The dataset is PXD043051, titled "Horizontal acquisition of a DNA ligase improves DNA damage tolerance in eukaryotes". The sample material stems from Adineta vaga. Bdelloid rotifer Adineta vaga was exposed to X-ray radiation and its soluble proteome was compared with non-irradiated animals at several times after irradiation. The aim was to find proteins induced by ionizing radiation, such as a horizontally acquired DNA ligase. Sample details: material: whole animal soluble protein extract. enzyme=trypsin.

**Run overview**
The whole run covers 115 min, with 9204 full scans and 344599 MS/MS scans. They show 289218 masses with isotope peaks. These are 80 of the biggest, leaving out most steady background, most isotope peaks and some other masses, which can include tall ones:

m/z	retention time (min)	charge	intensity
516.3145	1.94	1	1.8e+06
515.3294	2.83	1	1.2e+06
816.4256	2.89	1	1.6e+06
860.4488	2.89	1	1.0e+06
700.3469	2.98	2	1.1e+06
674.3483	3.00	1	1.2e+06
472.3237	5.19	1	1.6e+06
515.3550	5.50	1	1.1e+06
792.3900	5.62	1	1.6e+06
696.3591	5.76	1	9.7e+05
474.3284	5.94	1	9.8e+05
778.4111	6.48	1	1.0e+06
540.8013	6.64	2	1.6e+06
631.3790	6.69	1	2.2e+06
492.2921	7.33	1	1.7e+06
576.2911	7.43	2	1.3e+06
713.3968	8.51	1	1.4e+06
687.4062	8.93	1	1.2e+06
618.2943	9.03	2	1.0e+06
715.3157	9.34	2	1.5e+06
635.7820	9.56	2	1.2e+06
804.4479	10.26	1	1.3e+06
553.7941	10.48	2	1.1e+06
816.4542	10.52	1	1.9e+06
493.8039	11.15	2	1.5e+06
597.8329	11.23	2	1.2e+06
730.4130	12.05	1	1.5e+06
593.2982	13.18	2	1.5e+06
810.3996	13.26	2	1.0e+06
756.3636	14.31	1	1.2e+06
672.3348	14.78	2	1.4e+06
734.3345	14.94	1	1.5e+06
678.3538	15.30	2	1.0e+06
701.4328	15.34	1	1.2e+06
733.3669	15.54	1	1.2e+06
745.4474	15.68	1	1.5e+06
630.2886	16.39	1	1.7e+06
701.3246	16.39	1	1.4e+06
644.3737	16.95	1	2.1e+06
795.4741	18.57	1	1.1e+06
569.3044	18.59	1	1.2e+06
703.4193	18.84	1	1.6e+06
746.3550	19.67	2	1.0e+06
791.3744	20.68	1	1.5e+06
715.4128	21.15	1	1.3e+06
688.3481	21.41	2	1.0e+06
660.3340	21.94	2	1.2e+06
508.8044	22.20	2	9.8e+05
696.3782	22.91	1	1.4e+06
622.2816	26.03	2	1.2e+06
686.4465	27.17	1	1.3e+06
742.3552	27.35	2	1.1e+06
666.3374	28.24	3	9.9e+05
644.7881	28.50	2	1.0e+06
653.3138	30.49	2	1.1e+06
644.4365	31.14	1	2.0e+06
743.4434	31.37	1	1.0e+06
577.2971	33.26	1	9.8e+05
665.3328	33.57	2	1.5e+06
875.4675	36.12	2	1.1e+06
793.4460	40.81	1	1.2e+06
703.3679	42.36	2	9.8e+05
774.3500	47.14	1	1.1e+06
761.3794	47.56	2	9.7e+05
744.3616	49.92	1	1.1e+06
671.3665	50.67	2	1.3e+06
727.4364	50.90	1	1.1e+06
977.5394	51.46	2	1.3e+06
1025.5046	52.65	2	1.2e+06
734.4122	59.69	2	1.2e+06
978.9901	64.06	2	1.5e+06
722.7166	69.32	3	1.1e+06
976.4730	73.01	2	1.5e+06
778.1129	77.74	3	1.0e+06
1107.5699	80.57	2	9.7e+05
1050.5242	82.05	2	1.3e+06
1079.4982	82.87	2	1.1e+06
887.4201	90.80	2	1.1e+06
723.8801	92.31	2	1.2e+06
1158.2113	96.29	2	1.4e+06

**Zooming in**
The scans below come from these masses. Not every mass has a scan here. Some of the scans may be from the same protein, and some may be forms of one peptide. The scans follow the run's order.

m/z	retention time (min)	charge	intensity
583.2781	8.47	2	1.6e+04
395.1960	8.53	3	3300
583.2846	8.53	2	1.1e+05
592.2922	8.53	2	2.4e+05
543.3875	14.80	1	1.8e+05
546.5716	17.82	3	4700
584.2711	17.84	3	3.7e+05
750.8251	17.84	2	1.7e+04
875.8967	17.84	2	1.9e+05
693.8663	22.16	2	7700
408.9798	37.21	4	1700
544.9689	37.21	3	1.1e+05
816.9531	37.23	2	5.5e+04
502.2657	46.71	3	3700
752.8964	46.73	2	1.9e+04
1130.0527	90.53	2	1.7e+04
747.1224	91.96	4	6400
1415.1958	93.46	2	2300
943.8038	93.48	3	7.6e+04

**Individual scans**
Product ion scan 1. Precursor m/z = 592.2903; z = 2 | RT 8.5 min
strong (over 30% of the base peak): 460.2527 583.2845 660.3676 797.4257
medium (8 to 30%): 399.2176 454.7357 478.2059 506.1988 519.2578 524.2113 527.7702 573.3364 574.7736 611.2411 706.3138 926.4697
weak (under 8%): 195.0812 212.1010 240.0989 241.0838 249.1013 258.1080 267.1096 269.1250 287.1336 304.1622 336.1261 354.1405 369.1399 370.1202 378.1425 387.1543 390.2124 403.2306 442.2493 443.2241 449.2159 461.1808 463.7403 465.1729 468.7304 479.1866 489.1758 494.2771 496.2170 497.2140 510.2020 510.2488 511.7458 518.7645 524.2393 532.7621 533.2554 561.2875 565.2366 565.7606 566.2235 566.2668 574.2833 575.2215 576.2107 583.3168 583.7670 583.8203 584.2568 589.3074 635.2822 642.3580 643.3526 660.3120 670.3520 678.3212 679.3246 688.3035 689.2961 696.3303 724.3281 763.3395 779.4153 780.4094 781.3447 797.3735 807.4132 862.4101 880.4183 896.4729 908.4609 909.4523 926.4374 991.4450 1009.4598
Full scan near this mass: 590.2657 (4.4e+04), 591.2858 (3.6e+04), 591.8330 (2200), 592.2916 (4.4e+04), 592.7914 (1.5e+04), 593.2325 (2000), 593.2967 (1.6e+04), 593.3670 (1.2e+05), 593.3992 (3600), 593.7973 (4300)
What each peak is: 304.1622 = y2 | 403.2306 = y3 | 460.2527 = y4 | 573.3364 = y5 | 660.3676 = y6 | 797.4257 = y7 | 399.2176 = y7++ | 926.4697 = y8 | 463.7403 = y8++ | 527.7702 = y9++ | 258.1080 = b2 | 387.1543 = b3 | 524.2113 = b4 | 611.2411 = b5 | 724.3281 = b6 | 781.3447 = b7 | 880.4183 = b8 | 1009.4598 = b9 | 287.1336 = y2-NH3 | 443.2241 = y4-NH3 | 642.3580 = y6-H2O | 779.4153 = y7-H2O | 390.2124 = y7-H2O++ | 908.4609 = y8-H2O | 909.4523 = y8-NH3 | 454.7357 = y8-H2O++ | 518.7645 = y9-H2O++ | 519.2578 = y9-NH3++ | 240.0989 = b2-H2O | 241.0838 = b2-NH3 | 369.1399 = b3-H2O | 506.1988 = b4-H2O | 706.3138 = b6-H2O | 763.3395 = b7-H2O | 862.4101 = b8-H2O | 991.4450 = b9-H2O | 496.2170 = a4 | 696.3303 = a6 | 583.2845 = prec-H2O++ | 267.1096 = EH internal | 354.1405 = EHS internal
Plausible peptides:
- EQEHSIGVER: high
Protein: Myosin heavy chain (EDS130_LOCUS32064, A0A815FLX4, Adineta ricciae)

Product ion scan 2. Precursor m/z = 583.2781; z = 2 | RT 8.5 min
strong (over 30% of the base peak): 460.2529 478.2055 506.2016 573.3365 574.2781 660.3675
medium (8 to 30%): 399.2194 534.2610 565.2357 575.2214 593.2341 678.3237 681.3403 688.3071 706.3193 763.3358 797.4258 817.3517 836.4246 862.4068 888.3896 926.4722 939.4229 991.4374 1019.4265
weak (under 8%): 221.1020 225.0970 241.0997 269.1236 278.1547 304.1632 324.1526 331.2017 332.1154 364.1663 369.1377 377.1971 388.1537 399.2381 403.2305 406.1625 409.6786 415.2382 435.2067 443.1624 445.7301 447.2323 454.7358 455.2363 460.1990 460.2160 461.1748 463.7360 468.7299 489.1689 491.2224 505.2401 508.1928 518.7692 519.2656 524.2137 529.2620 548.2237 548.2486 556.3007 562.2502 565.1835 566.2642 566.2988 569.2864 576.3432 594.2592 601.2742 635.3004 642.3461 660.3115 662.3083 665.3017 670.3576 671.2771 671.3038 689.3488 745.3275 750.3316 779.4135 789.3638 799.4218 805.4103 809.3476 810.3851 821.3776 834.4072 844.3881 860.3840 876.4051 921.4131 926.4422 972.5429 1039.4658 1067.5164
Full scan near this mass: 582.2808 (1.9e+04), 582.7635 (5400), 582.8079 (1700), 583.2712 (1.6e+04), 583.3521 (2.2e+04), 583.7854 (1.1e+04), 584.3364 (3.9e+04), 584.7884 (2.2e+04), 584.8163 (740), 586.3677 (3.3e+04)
What each peak is: 304.1632 = y2 | 403.2305 = y3 | 460.2529 = y4 | 573.3365 = y5 | 660.3675 = y6 | 797.4258 = y7 | 399.2194 = y7++ | 926.4722 = y8 | 463.7360 = y8++ | 369.1377 = b3 | 506.2016 = b4 | 593.2341 = b5 | 706.3193 = b6 | 763.3358 = b7 | 862.4068 = b8 | 991.4374 = b9 | 556.3007 = y5-NH3 | 642.3461 = y6-H2O | 779.4135 = y7-H2O | 454.7358 = y8-H2O++ | 518.7692 = y9-H2O++ | 489.1689 = b4-NH3 | 575.2214 = b5-H2O | 688.3071 = b6-H2O | 745.3275 = b7-H2O | 844.3881 = b8-H2O | 478.2055 = a4 | 565.2357 = a5 | 678.3237 = a6 | 834.4072 = a8 | 574.2781 = prec-H2O++ | 225.0970 = HS internal
Plausible peptides:
- (pyro)-EQEHSIGVER: very low
Protein: Myosin heavy chain (EDS130_LOCUS32064, A0A815FLX4, Adineta ricciae), if the peptide is right

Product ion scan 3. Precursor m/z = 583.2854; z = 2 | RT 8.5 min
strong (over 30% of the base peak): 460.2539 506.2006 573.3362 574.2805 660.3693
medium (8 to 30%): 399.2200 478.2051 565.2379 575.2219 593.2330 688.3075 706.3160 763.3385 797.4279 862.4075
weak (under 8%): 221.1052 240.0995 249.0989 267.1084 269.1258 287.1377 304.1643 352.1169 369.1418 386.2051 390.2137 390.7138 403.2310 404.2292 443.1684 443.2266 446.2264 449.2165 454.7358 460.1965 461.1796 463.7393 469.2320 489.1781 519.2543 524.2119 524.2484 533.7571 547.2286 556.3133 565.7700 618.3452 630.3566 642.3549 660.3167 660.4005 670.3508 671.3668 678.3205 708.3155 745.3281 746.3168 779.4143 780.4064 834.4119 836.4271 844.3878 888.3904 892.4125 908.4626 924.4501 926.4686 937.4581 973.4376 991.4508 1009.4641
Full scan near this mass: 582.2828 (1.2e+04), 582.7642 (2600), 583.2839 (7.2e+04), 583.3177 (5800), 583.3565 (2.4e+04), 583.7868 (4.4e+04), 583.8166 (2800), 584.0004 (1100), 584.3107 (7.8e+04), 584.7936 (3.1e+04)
Relative to scan 1, this peptide measures about 18.01 Da lighter. The peaks in common include scan 1's y3, y4, y5, y6, y7, y7++, y8 and y8++. Shifted by that mass: that scan's b2 to 240.0995, b3 to 369.1418, b4 to 506.2006, b5 to 593.2330, b6 to 706.3160.
What each peak is: 304.1643 = y2 | 403.2310 = y3 | 460.2539 = y4 | 573.3362 = y5 | 660.3693 = y6 | 797.4279 = y7 | 399.2200 = y7++ | 926.4686 = y8 | 463.7393 = y8++ | 240.0995 = b2 | 369.1418 = b3 | 506.2006 = b4 | 593.2330 = b5 | 706.3160 = b6 | 763.3385 = b7 | 862.4075 = b8 | 991.4508 = b9 | 287.1377 = y2-NH3 | 386.2051 = y3-NH3 | 443.2266 = y4-NH3 | 556.3133 = y5-NH3 | 642.3549 = y6-H2O | 779.4143 = y7-H2O | 780.4064 = y7-NH3 | 390.2137 = y7-H2O++ | 908.4626 = y8-H2O | 454.7358 = y8-H2O++ | 519.2543 = y9-NH3++ | 352.1169 = b3-NH3 | 489.1781 = b4-NH3 | 575.2219 = b5-H2O | 688.3075 = b6-H2O | 745.3281 = b7-H2O | 746.3168 = b7-NH3 | 973.4376 = b9-H2O | 478.2051 = a4 | 565.2379 = a5 | 678.3205 = a6 | 834.4119 = a8 | 574.2805 = prec-H2O++ | 249.0989 = EH-H2O internal | 267.1084 = EH internal
Plausible peptides:
- (pyro)-EQEHSIGVER: medium
Protein: Myosin heavy chain (EDS130_LOCUS32064, A0A815FLX4, Adineta ricciae), if the peptide is right

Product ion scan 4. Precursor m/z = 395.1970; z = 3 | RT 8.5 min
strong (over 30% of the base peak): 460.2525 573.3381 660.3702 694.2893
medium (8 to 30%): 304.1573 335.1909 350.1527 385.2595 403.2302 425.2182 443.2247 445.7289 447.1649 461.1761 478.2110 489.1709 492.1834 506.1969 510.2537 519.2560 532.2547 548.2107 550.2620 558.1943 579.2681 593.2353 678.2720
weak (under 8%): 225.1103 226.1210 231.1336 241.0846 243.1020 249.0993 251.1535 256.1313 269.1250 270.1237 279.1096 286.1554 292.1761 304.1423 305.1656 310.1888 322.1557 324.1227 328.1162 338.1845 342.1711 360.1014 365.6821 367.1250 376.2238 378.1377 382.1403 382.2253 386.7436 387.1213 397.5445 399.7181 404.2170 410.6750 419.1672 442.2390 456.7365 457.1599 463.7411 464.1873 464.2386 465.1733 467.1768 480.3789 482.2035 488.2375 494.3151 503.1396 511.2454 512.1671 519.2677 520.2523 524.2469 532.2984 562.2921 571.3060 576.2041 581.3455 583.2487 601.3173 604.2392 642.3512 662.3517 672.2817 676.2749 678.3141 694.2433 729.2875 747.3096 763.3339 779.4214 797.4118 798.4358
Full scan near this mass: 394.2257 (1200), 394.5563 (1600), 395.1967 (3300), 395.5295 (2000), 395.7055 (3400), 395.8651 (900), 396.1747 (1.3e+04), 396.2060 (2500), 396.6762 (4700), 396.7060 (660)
The same neutral mass as scan 1, in a different charge state and at about the same time. Recurring here: scan 1's y2, y3, y4, y5, y6 and y8++.
What each peak is: 304.1573 = y2 | 403.2302 = y3 | 460.2525 = y4 | 573.3381 = y5 | 660.3702 = y6 | 463.7411 = y8++ | 286.1554 = y2-H2O | 442.2390 = y4-H2O | 443.2247 = y4-NH3 | 642.3512 = y6-H2O | 779.4214 = y7-H2O | 519.2560 = y9-NH3++ | 241.0846 = b2-NH3 | 506.1969 = b4-H2O | 593.2353 = b5-H2O | 763.3339 = b7-H2O | 338.1845 = HSI internal | 482.2035 = QEHS internal | 464.2386 = y8++ M+1
Plausible peptides:
- EQEHSIGVER: high
Protein: Myosin heavy chain (EDS130_LOCUS32064, A0A815FLX4, Adineta ricciae)

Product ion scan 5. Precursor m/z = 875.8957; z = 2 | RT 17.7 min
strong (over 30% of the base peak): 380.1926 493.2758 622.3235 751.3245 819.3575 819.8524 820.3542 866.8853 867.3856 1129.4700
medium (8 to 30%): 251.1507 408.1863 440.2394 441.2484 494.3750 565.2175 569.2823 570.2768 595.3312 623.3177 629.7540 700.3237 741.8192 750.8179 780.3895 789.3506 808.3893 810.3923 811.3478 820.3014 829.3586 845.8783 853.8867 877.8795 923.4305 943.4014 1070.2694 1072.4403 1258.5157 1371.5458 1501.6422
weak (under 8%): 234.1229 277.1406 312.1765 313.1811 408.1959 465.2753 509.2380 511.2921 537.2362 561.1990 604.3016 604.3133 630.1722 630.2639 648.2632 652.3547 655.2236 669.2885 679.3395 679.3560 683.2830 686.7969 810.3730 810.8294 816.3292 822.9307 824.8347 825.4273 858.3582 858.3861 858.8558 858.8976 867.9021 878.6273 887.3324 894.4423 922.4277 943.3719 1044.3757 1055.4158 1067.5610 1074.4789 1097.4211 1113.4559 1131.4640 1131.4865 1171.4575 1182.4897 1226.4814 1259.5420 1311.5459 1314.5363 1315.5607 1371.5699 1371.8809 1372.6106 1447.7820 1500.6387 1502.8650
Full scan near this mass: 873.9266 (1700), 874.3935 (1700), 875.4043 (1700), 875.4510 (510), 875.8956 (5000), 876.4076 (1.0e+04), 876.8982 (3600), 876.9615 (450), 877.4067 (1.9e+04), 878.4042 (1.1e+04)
What each peak is: 312.1765 = y2 | 440.2394 = y3 | 569.2823 = y4 | 700.3237 = y5 | 829.3586 = y6 | 943.4014 = y7 | 1072.4403 = y8 | 1129.4700 = y9 | 1258.5157 = y10 | 629.7540 = y10++ | 1371.5699 = y11 | 1500.6387 = y12 | 750.8179 = y12++ | 819.3575 = y13++ | 251.1507 = b2 | 380.1926 = b3 | 493.2758 = b4 | 622.3235 = b5 | 679.3395 = b6 | 808.3893 = b7 | 922.4277 = b8 | 1182.4897 = b10 | 1311.5459 = b11 | 683.2830 = y5-NH3 | 811.3478 = y6-H2O | 1055.4158 = y8-NH3 | 741.8192 = y12-H2O++ | 810.8294 = y13-NH3++ | 604.3133 = b5-H2O | 780.3895 = a7 | 866.8853 = prec-H2O++ | 867.3856 = prec-NH3++ | 509.2380 = HELE internal | 819.8524 = y13++ M+1 | 820.3542 = y13++ M+2 | 1501.6422 = y12 M+1
Plausible peptides:
- IHELEGENEMEQHR: high
Protein: Myosin heavy chain (EDS130_LOCUS32064, A0A815FLX4, Adineta ricciae)

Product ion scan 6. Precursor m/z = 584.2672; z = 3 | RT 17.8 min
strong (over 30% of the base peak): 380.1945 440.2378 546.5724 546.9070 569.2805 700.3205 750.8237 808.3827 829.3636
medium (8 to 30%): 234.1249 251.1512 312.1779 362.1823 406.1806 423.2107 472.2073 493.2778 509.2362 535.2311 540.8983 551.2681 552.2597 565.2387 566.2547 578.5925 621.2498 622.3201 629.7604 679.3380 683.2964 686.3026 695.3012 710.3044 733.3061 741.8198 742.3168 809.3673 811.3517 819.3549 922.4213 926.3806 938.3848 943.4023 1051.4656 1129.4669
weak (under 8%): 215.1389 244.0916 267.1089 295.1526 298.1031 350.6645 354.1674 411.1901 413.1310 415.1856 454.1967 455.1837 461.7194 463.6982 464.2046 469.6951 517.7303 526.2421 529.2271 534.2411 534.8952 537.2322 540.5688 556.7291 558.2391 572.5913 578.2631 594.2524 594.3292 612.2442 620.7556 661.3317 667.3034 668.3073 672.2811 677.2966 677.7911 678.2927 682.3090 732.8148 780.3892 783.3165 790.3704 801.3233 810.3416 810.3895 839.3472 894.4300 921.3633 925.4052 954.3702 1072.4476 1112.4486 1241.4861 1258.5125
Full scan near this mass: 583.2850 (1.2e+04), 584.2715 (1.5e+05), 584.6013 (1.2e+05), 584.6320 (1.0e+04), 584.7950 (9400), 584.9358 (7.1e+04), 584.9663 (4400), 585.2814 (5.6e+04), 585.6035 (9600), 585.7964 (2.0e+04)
Same neutral mass as scan 5, at another charge and at about the same time. Recurring here: that scan's y6, y7, y8, y9, y10, y10++, y12++ and y13++.
What each peak is: 312.1779 = y2 | 440.2378 = y3 | 569.2805 = y4 | 700.3205 = y5 | 350.6645 = y5++ | 829.3636 = y6 | 415.1856 = y6++ | 943.4023 = y7 | 472.2073 = y7++ | 1072.4476 = y8 | 1129.4669 = y9 | 565.2387 = y9++ | 1258.5125 = y10 | 629.7604 = y10++ | 686.3026 = y11++ | 750.8237 = y12++ | 819.3549 = y13++ | 546.5724 = y13+++ | 251.1512 = b2 | 380.1945 = b3 | 493.2778 = b4 | 622.3201 = b5 | 679.3380 = b6 | 808.3827 = b7 | 922.4213 = b8 | 461.7194 = b8++ | 1051.4656 = b9 | 526.2421 = b9++ | 295.1526 = y2-NH3 | 423.2107 = y3-NH3 | 551.2681 = y4-H2O | 682.3090 = y5-H2O | 683.2964 = y5-NH3 | 811.3517 = y6-H2O | 406.1806 = y6-H2O++ | 926.3806 = y7-NH3 | 463.6982 = y7-NH3++ | 1112.4486 = y9-NH3 | 556.7291 = y9-NH3++ | 1241.4861 = y10-NH3 | 620.7556 = y10-H2O++ | 621.2498 = y10-NH3++ | 677.2966 = y11-H2O++ | 677.7911 = y11-NH3++ | 741.8198 = y12-H2O++ | 742.3168 = y12-NH3++ | 810.3416 = y13-H2O++ | 362.1823 = b3-H2O | 661.3317 = b6-H2O | 790.3704 = b7-H2O | 517.7303 = b9-NH3++ | 594.3292 = a5 | 780.3892 = a7 | 894.4300 = a8 | 578.2631 = prec-H2O+++ | 578.5925 = prec-NH3+++ | 244.0916 = EN internal | 267.1089 = HE internal | 509.2362 = HELE internal | 546.9070 = y13+++ M+1 | 678.2927 = y11-NH3++ M+1
Plausible peptides:
- IHELEGENEMEQHR: high
Protein: Myosin heavy chain (EDS130_LOCUS32064, A0A815FLX4, Adineta ricciae)

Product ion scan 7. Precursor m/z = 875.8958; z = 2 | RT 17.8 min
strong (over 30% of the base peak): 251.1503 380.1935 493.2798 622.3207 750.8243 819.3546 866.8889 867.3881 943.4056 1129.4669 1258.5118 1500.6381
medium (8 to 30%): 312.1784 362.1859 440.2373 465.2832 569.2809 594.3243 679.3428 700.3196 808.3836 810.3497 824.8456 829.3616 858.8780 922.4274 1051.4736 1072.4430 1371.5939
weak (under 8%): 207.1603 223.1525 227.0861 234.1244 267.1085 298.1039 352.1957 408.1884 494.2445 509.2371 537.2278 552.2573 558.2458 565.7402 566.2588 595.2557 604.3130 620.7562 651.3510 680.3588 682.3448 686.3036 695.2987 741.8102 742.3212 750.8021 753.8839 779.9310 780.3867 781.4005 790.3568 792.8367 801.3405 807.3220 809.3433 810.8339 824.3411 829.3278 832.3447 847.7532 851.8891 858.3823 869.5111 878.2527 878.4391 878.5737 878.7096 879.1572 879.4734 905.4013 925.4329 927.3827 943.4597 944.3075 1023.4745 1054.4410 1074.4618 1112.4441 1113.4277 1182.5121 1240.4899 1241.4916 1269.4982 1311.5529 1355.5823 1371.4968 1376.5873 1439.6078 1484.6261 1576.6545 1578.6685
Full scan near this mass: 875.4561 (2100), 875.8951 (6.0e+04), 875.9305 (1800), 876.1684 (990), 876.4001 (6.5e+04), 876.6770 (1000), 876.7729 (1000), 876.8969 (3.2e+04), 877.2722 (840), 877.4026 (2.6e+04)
Same precursor as scan 5 and at about the same time. Recurring here: that scan's y7, y8, y9, y10, y11, y12, y12++ and y13++.
What each peak is: 312.1784 = y2 | 440.2373 = y3 | 569.2809 = y4 | 700.3196 = y5 | 829.3616 = y6 | 943.4056 = y7 | 1072.4430 = y8 | 1129.4669 = y9 | 1258.5118 = y10 | 1371.5939 = y11 | 686.3036 = y11++ | 1500.6381 = y12 | 750.8243 = y12++ | 819.3546 = y13++ | 251.1503 = b2 | 380.1935 = b3 | 493.2798 = b4 | 622.3207 = b5 | 679.3428 = b6 | 808.3836 = b7 | 922.4274 = b8 | 1051.4736 = b9 | 1182.5121 = b10 | 1311.5529 = b11 | 1439.6078 = b12 | 552.2573 = y4-NH3 | 1054.4410 = y8-H2O | 1112.4441 = y9-NH3 | 1241.4916 = y10-NH3 | 620.7562 = y10-H2O++ | 810.3497 = y13-H2O++ | 810.8339 = y13-NH3++ | 362.1859 = b3-H2O | 604.3130 = b5-H2O | 905.4013 = b8-NH3 | 223.1525 = a2 | 352.1957 = a3 | 465.2832 = a4 | 594.3243 = a5 | 651.3510 = a6 | 780.3867 = a7 | 1023.4745 = a9 | 866.8889 = prec-H2O++ | 867.3881 = prec-NH3++ | 267.1085 = HE internal | 509.2371 = HELE internal
Plausible peptides:
- IHELEGENEMEQHR: high
Protein: Myosin heavy chain (EDS130_LOCUS32064, A0A815FLX4, Adineta ricciae)

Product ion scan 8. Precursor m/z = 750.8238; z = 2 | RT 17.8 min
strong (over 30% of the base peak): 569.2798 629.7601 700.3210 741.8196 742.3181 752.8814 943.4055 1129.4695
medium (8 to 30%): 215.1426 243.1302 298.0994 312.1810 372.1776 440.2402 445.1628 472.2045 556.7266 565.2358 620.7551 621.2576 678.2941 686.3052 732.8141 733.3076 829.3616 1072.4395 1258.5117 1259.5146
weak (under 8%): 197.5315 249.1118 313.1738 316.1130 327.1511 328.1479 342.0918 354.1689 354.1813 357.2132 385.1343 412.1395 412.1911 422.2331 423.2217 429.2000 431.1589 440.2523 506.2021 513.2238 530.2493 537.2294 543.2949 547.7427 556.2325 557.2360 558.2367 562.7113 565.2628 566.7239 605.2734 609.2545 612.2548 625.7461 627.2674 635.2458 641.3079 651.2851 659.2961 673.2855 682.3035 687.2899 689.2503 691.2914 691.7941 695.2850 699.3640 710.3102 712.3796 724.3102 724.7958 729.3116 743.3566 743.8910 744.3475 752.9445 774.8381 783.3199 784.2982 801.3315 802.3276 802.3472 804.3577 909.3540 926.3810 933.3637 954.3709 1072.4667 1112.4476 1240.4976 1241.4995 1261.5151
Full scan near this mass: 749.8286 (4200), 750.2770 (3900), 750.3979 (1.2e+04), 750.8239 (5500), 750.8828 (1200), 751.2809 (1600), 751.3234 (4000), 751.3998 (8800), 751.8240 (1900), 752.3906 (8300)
Compared with scan 5, this peptide measures about 250.14 Da lighter. The two peak together, so the shorter may have broken off the longer in the ion source. Recurring here: scan 5's y4, y5, y6, y7, y8, y9, y10 and y10++. Moved by the same mass: scan 5's b4 to 243.1302 (b2 here), b5 to 372.1776 (b3 here), b6 to 429.2000 (b4 here), b7 to 558.2367 (b5 here).
What each peak is: 312.1810 = y2 | 440.2402 = y3 | 569.2798 = y4 | 700.3210 = y5 | 829.3616 = y6 | 943.4055 = y7 | 472.2045 = y7++ | 1072.4395 = y8 | 1129.4695 = y9 | 565.2358 = y9++ | 1258.5117 = y10 | 629.7601 = y10++ | 686.3052 = y11++ | 243.1302 = b2 | 372.1776 = b3 | 429.2000 = b4 | 558.2367 = b5 | 801.3315 = b7 | 682.3035 = y5-H2O | 926.3810 = y7-NH3 | 1112.4476 = y9-NH3 | 556.2325 = y9-H2O++ | 556.7266 = y9-NH3++ | 1240.4976 = y10-H2O | 1241.4995 = y10-NH3 | 620.7551 = y10-H2O++ | 621.2576 = y10-NH3++ | 354.1689 = b3-H2O | 783.3199 = b7-H2O | 784.2982 = b7-NH3 | 215.1426 = a2 | 530.2493 = a5 | 741.8196 = prec-H2O++ | 742.3181 = prec-NH3++ | 316.1130 = EGE internal | 1259.5146 = y10 M+1
Plausible peptides:
- ELEGENEMEQHR: high
Protein: Myosin heavy chain (EDS130_LOCUS32064, A0A815FLX4, Adineta ricciae)

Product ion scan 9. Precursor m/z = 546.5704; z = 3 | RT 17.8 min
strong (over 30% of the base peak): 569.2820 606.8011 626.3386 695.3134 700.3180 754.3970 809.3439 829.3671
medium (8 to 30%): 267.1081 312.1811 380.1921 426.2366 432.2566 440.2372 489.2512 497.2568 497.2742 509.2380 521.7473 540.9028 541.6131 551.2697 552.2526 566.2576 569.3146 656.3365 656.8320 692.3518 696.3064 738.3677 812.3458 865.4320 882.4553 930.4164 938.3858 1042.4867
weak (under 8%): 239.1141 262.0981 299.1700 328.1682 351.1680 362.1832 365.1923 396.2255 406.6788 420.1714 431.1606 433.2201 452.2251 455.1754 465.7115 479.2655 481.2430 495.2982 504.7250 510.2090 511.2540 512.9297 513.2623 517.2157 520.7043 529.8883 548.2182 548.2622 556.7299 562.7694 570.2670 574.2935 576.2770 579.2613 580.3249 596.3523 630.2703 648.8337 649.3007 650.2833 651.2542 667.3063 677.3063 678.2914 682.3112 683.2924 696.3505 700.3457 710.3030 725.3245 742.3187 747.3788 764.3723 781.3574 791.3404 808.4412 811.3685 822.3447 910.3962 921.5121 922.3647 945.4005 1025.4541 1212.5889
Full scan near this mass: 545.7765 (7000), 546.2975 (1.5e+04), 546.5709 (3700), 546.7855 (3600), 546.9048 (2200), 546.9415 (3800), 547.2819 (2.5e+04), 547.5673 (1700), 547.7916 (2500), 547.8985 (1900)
Against scan 5, the neutral mass is about 113.09 Da lighter. The two peak together, so the shorter may have broken off the longer in the ion source. Recurring here: scan 5's y2, y3, y4, y5 and y6. Shifted by that mass: that scan's b3 to 267.1081 (b2 here), b4 to 380.1921 (b3 here), b5 to 509.2380 (b4 here), b6 to 566.2576 (b5 here), b7 to 695.3134 (b6 here).
What each peak is: 312.1811 = y2 | 440.2372 = y3 | 569.2820 = y4 | 700.3180 = y5 | 829.3671 = y6 | 267.1081 = b2 | 380.1921 = b3 | 509.2380 = b4 | 566.2576 = b5 | 695.3134 = b6 | 809.3439 = b7 | 938.3858 = b8 | 551.2697 = y4-H2O | 552.2526 = y4-NH3 | 682.3112 = y5-H2O | 683.2924 = y5-NH3 | 812.3458 = y6-NH3 | 406.6788 = y6-NH3++ | 556.7299 = y9-NH3++ | 677.3063 = y11-H2O++ | 742.3187 = y12-NH3++ | 362.1832 = b3-H2O | 791.3404 = b7-H2O | 239.1141 = a2 | 481.2430 = a4 | 667.3063 = a6 | 910.3962 = a8 | 540.9028 = prec-NH3+++
Plausible peptides:
- HELEGENEMEQHR: high
Protein: Myosin heavy chain (EDS130_LOCUS32064, A0A815FLX4, Adineta ricciae)

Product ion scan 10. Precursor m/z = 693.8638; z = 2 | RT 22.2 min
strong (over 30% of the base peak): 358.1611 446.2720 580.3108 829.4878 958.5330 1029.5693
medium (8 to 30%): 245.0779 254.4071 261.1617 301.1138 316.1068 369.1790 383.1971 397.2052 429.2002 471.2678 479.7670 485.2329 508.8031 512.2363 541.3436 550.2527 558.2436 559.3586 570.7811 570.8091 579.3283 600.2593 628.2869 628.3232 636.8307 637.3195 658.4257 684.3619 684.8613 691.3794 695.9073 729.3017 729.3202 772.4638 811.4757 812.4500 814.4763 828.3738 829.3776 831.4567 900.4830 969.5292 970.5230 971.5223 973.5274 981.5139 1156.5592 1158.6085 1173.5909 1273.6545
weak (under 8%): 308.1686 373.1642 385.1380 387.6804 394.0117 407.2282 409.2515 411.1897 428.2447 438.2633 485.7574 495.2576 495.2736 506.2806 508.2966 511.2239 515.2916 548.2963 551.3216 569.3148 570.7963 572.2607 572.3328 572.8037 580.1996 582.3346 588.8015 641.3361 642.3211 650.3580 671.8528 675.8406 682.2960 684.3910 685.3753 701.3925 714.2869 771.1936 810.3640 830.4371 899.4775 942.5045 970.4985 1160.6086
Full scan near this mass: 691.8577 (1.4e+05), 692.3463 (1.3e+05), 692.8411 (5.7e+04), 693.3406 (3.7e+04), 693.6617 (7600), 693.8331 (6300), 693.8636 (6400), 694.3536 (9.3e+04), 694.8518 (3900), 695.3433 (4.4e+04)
What each peak is: 446.2720 = y4 | 559.3586 = y5 | 658.4257 = y6 | 772.4638 = y7 | 829.4878 = y8 | 958.5330 = y9 | 479.7670 = y9++ | 1029.5693 = y10 | 515.2916 = y10++ | 1158.6085 = y11 | 1273.6545 = y12 | 637.3195 = y12++ | 358.1611 = b3 | 429.2002 = b4 | 558.2436 = b5 | 729.3017 = b7 | 828.3738 = b8 | 812.4500 = y8-NH3 | 506.2806 = y10-H2O++ | 570.8091 = y11-H2O++ | 628.3232 = y12-H2O++ | 411.1897 = b4-H2O | 810.3640 = b8-H2O | 684.8613 = prec-H2O++ | 245.0779 = DE internal | 301.1138 = EGN internal
Plausible peptides:
- LDEAEGNVLK(cam)GGK: medium
Protein: Myosin heavy chain (EDS130_LOCUS32064, A0A815FLX4, Adineta ricciae), if the peptide is right

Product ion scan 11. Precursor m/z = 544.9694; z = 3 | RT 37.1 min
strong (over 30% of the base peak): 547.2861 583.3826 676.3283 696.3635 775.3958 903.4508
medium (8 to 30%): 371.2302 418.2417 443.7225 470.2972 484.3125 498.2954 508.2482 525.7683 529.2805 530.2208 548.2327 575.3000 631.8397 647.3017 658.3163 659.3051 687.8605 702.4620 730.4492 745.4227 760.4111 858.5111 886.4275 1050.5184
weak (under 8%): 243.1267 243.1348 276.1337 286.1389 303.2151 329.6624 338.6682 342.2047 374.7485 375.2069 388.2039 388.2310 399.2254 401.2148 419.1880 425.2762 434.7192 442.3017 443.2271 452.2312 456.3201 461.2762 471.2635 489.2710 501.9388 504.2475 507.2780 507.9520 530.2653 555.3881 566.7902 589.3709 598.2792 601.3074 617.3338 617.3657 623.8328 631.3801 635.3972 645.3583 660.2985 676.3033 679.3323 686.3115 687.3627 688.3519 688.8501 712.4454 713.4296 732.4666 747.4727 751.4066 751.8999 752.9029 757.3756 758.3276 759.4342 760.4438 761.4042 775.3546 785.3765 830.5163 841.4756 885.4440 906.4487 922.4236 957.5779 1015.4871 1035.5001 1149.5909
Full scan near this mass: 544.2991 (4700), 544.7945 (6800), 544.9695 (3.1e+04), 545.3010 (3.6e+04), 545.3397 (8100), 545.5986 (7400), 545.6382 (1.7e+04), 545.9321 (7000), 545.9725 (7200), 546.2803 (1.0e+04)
What each peak is: 303.2151 = y2 | 418.2417 = y3 | 547.2861 = y4 | 676.3283 = y5 | 338.6682 = y5++ | 775.3958 = y6 | 388.2039 = y6++ | 903.4508 = y7 | 452.2312 = y7++ | 1050.5184 = y8 | 525.7683 = y8++ | 1149.5909 = y9 | 575.3000 = y9++ | 631.8397 = y10++ | 696.3635 = y11++ | 760.4111 = y12++ | 507.2780 = y12+++ | 371.2302 = b3 | 484.3125 = b4 | 583.3826 = b5 | 730.4492 = b6 | 858.5111 = b7 | 957.5779 = b8 | 401.2148 = y3-NH3 | 658.3163 = y5-H2O | 659.3051 = y5-NH3 | 329.6624 = y5-H2O++ | 885.4440 = y7-H2O | 886.4275 = y7-NH3 | 443.2271 = y7-H2O++ | 443.7225 = y7-NH3++ | 566.7902 = y9-NH3++ | 687.3627 = y11-H2O++ | 751.4066 = y12-H2O++ | 751.8999 = y12-NH3++ | 712.4454 = b6-H2O | 713.4296 = b6-NH3 | 841.4756 = b7-NH3 | 456.3201 = a4 | 555.3881 = a5 | 830.5163 = a7 | 243.1348 = EL internal | 276.1337 = FQ internal | 342.2047 = ELV internal | 470.2972 = KELV internal | 489.2710 = ELVF internal | 504.2475 = FQVE internal | 530.2208 = EEDR internal
Plausible peptides:
- LKELVFQVEEDRK: high
Protein: Myosin heavy chain (EDS130_LOCUS32064, A0A815FLX4, Adineta ricciae)

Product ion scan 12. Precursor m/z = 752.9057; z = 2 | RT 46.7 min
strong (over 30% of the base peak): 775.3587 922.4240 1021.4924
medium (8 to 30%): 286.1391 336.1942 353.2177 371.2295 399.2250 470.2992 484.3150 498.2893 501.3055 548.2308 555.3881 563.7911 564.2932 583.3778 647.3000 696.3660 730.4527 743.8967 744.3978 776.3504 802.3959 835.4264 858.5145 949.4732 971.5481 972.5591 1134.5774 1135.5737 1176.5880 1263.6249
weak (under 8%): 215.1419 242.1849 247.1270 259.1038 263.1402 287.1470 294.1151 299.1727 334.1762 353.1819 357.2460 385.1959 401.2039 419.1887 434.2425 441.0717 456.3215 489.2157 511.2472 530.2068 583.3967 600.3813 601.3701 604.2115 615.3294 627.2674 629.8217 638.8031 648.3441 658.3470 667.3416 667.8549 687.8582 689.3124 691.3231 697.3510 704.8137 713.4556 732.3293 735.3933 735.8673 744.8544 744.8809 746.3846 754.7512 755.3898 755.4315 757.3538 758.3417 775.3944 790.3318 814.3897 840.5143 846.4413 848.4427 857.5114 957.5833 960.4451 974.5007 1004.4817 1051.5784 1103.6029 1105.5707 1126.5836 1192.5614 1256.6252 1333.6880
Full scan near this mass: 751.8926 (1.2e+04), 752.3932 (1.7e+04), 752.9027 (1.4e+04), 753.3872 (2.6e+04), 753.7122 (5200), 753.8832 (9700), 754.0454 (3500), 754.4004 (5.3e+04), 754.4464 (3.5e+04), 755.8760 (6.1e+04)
Relative to scan 11, this peptide measures about 128.09 Da lighter. Shared peaks include that scan's b3, b4, b5, b6, b7 and b8. Moved by the same mass: that scan's y4 to 419.1887 (y3 here), y5 to 548.2308 (y4 here), y6 to 647.3000 (y5 here), y7 to 775.3587 (y6 here), y8 to 922.4240 (y7 here).
What each peak is: 419.1887 = y3 | 548.2308 = y4 | 647.3000 = y5 | 775.3587 = y6 | 922.4240 = y7 | 1021.4924 = y8 | 511.2472 = y8++ | 1134.5774 = y9 | 1263.6249 = y10 | 696.3660 = y11++ | 242.1849 = b2 | 371.2295 = b3 | 484.3150 = b4 | 583.3778 = b5 | 730.4527 = b6 | 858.5145 = b7 | 957.5833 = b8 | 757.3538 = y6-H2O | 758.3417 = y6-NH3 | 1004.4817 = y8-NH3 | 687.8582 = y11-NH3++ | 353.2177 = b3-H2O | 840.5143 = b7-H2O | 456.3215 = a4 | 555.3881 = a5 | 743.8967 = prec-H2O++ | 744.3978 = prec-NH3++ | 470.2992 = KELV internal | 1135.5737 = y9 M+1
Plausible peptides:
- LKELVFQVEEDR: high
Protein: Myosin heavy chain (EDS130_LOCUS32064, A0A815FLX4, Adineta ricciae)

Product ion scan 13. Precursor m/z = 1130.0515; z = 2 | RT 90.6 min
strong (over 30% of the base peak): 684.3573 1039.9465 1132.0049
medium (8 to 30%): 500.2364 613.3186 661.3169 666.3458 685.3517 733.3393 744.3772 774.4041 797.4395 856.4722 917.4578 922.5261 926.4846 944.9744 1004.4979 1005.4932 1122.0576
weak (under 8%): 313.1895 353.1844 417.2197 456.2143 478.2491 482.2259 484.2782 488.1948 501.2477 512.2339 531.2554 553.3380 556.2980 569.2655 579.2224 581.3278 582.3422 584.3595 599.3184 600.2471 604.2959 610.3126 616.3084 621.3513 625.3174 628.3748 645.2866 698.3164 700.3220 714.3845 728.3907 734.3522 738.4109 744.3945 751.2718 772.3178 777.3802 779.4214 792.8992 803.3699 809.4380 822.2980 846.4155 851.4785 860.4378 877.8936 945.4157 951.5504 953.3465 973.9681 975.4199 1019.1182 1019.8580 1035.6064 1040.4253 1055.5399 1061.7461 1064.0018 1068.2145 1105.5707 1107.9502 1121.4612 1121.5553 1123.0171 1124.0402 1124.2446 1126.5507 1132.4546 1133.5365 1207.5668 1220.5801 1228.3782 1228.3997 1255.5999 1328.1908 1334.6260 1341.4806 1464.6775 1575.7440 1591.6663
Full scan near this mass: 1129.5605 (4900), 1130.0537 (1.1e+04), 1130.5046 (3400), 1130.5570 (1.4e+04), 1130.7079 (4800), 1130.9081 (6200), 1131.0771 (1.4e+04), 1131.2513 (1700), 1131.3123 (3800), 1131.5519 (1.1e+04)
What each peak is: 604.2959 = y5 | 733.3393 = y6 | 846.4155 = y7 | 917.4578 = y8 | 1004.4979 = y9 | 1133.5365 = y10 | 1575.7440 = y14 | 500.2364 = b4 | 613.3186 = b5 | 684.3573 = b6 | 797.4395 = b7 | 926.4846 = b8 | 1055.5399 = b9 | 1126.5507 = b10 | 1255.5999 = b11 | 482.2259 = b4-H2O | 666.3458 = b6-H2O | 779.4214 = b7-H2O | 313.1895 = QLA internal | 484.2782 = EIQL internal
Plausible peptides:
- EEIQLALEEAESALEQEEAK: high
Protein: Myosin heavy chain (EDS130_LOCUS32064, A0A815FLX4, Adineta ricciae)

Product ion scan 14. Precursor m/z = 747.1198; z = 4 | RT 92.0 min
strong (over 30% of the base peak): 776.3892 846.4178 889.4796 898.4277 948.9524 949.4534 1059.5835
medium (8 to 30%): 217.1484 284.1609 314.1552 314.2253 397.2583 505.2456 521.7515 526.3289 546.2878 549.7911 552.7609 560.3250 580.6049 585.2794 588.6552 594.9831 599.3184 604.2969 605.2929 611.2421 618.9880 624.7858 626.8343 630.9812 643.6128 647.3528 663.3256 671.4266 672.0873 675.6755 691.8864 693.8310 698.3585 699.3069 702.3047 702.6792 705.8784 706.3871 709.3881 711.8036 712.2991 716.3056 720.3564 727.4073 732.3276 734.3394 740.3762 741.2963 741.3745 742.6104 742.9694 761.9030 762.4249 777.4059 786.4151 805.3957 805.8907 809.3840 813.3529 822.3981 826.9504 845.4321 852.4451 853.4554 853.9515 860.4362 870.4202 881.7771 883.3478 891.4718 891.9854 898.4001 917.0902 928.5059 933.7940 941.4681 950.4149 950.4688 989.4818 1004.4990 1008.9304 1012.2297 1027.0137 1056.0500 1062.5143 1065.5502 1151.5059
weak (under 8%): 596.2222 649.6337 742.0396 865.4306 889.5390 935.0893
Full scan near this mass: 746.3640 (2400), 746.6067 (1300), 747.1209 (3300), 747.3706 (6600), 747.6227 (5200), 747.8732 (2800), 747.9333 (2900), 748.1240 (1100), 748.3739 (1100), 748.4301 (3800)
Against scan 13, the neutral mass is about 726.36 Da heavier. Recurring here: that scan's y5, y7 and y9.
What each peak is: 604.2969 = y5 | 846.4178 = y7 | 1004.4990 = y9 | 599.3184 = b5 | 727.4073 = b6 | 549.7911 = b9++ | 705.8784 = b12++ | 762.4249 = b13++ | 826.9504 = b14++ | 891.4718 = b15++ | 716.3056 = y6-NH3 | 709.3881 = b6-H2O
Plausible peptides:
- RAELEKEEIQLALEEAESALEQEEAK: fairly high
Protein: Myosin heavy chain (EDS130_LOCUS32064, A0A815FLX4, Adineta ricciae)

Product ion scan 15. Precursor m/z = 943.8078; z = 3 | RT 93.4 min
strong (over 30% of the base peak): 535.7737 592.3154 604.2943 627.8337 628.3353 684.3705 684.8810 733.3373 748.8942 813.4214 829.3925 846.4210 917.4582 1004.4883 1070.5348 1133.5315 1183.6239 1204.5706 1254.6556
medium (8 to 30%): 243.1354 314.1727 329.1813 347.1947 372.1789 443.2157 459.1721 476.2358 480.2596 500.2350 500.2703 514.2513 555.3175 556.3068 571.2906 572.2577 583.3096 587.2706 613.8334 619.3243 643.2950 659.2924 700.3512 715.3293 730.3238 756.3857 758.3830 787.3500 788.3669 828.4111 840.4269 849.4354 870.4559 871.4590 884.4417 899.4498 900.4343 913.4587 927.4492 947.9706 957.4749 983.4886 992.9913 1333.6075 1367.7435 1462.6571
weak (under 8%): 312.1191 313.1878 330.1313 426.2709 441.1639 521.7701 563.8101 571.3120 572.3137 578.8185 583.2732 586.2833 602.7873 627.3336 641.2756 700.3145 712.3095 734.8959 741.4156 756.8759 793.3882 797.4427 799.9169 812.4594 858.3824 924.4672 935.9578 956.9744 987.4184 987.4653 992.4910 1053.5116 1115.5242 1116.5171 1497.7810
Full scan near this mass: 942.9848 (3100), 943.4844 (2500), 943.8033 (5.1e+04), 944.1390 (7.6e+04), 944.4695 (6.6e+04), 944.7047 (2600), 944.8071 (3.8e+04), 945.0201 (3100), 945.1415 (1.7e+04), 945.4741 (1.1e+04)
Against scan 14, this peptide measures about 156.05 Da lighter. Shared peaks include scan 14's y5, y7 and y9.
What each peak is: 347.1947 = y3 | 476.2358 = y4 | 604.2943 = y5 | 733.3373 = y6 | 846.4210 = y7 | 917.4582 = y8 | 1004.4883 = y9 | 1133.5315 = y10 | 1204.5706 = y11 | 602.7873 = y11++ | 1333.6075 = y12 | 1462.6571 = y13 | 788.3669 = y14++ | 314.1727 = b3 | 443.2157 = b4 | 571.3120 = b5 | 700.3512 = b6 | 829.3925 = b7 | 1070.5348 = b9 | 535.7737 = b9++ | 1183.6239 = b10 | 592.3154 = b10++ | 1254.6556 = b11 | 627.8337 = b11++ | 1367.7435 = b12 | 684.3705 = b12++ | 748.8942 = b13++ | 813.4214 = b14++ | 913.4587 = b16++ | 956.9744 = b17++ | 992.4910 = b18++ | 329.1813 = y3-H2O | 586.2833 = y5-H2O | 587.2706 = y5-NH3 | 715.3293 = y6-H2O | 828.4111 = y7-H2O | 899.4498 = y8-H2O | 900.4343 = y8-NH3 | 987.4653 = y9-NH3 | 1115.5242 = y10-H2O | 1116.5171 = y10-NH3 | 935.9578 = y17-NH3++ | 924.4672 = b8-H2O | 1053.5116 = b9-NH3 | 583.3096 = b10-H2O++ | 619.3243 = b11-NH3++ | 840.4269 = b15-NH3++ | 947.9706 = b17-H2O++ | 983.4886 = b18-H2O++ | 243.1354 = EL internal | 312.1191 = EEA-H2O internal | 313.1878 = QLA internal | 330.1313 = EEA internal | 372.1789 = ELE internal | 426.2709 = IQLA internal | 459.1721 = EEAE internal | 500.2350 = EEIQ internal | 500.2703 = ELEK internal | 628.3353 = b11++ M+1 | 957.4749 = b17++ M+1 | 992.9913 = b18++ M+1
Plausible peptides:
- AELEKEEIQLALEEAESALEQEEAK: high
Protein: Myosin heavy chain (EDS130_LOCUS32064, A0A815FLX4, Adineta ricciae)

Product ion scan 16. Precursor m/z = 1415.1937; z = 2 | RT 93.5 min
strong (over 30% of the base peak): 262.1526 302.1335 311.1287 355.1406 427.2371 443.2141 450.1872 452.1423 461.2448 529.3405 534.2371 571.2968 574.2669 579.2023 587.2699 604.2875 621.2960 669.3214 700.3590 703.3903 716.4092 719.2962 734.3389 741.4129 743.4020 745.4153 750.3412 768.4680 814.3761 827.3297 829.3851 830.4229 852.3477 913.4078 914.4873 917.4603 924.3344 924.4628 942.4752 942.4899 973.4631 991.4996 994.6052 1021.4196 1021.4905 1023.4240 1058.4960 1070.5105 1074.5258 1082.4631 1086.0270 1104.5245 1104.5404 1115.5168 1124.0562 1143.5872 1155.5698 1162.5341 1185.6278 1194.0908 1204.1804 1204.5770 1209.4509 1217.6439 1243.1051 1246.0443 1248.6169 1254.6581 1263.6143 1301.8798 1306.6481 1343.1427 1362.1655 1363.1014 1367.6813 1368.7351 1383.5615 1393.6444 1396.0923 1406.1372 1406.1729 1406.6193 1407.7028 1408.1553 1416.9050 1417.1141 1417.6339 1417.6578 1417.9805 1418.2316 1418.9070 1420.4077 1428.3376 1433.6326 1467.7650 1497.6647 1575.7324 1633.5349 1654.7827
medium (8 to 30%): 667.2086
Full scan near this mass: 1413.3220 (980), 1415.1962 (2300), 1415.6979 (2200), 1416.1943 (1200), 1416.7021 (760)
The same neutral mass as scan 15, in a different charge state and at about the same time. The peaks in common include that scan's b4, b6, b7, b11, y5, y8 and y11.
What each peak is: 604.2875 = y5 | 917.4603 = y8 | 1204.5770 = y11 | 1575.7324 = y14 | 1194.0908 = y21++ | 443.2141 = b4 | 700.3590 = b6 | 829.3851 = b7 | 942.4752 = b8 | 1254.6581 = b11 | 1306.6481 = b23++ | 587.2699 = y5-NH3 | 1115.5168 = y10-H2O | 924.4628 = b8-H2O | 1104.5404 = b20-H2O++ | 914.4873 = a8 | 1406.1729 = prec-H2O++
Plausible peptides:
- AELEKEEIQLALEEAESALEQEEAK: fairly high
Protein: Myosin heavy chain (EDS130_LOCUS32064, A0A815FLX4, Adineta ricciae)

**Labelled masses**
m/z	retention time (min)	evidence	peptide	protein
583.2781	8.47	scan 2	(pyro)-EQEHSIGVER (only a guess)	Myosin heavy chain (A0A815FLX4), if the peptide is right
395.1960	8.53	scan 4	EQEHSIGVER	Myosin heavy chain (A0A815FLX4)
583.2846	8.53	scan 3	(pyro)-EQEHSIGVER (uncertain)	Myosin heavy chain (A0A815FLX4), if the peptide is right
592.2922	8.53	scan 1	EQEHSIGVER	Myosin heavy chain (A0A815FLX4)
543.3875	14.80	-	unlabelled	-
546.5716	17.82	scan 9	HELEGENEMEQHR	Myosin heavy chain (A0A815FLX4)
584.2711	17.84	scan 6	IHELEGENEMEQHR	Myosin heavy chain (A0A815FLX4)
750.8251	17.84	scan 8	ELEGENEMEQHR	Myosin heavy chain (A0A815FLX4)
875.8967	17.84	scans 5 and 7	IHELEGENEMEQHR	Myosin heavy chain (A0A815FLX4)
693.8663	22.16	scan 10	LDEAEGNVLK(cam)GGK (uncertain)	Myosin heavy chain (A0A815FLX4), if the peptide is right
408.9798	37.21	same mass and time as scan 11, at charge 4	LKELVFQVEEDRK	Myosin heavy chain (A0A815FLX4)
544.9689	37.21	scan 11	LKELVFQVEEDRK	Myosin heavy chain (A0A815FLX4)
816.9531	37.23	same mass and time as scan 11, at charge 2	LKELVFQVEEDRK	Myosin heavy chain (A0A815FLX4)
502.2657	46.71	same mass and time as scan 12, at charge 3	LKELVFQVEEDR	Myosin heavy chain (A0A815FLX4)
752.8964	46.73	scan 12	LKELVFQVEEDR	Myosin heavy chain (A0A815FLX4)
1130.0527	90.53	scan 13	EEIQLALEEAESALEQEEAK	Myosin heavy chain (A0A815FLX4)
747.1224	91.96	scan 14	RAELEKEEIQLALEEAESALEQEEAK	Myosin heavy chain (A0A815FLX4)
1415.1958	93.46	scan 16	AELEKEEIQLALEEAESALEQEEAK	Myosin heavy chain (A0A815FLX4)
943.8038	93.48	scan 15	AELEKEEIQLALEEAESALEQEEAK	Myosin heavy chain (A0A815FLX4)

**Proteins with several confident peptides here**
- Scans 1, 4, 5, 6, 7, 8, 9, 11, 12, 13, 14, 15 and 16: 9 peptides of Myosin heavy chain (EDS130_LOCUS32064, A0A815FLX4, Adineta ricciae). These scans cover residues 1531-1556, 1771-1780, 1818-1831 and 1846-1858 of its 1957 residues. Scans 2, 3 and 10 may belong here too.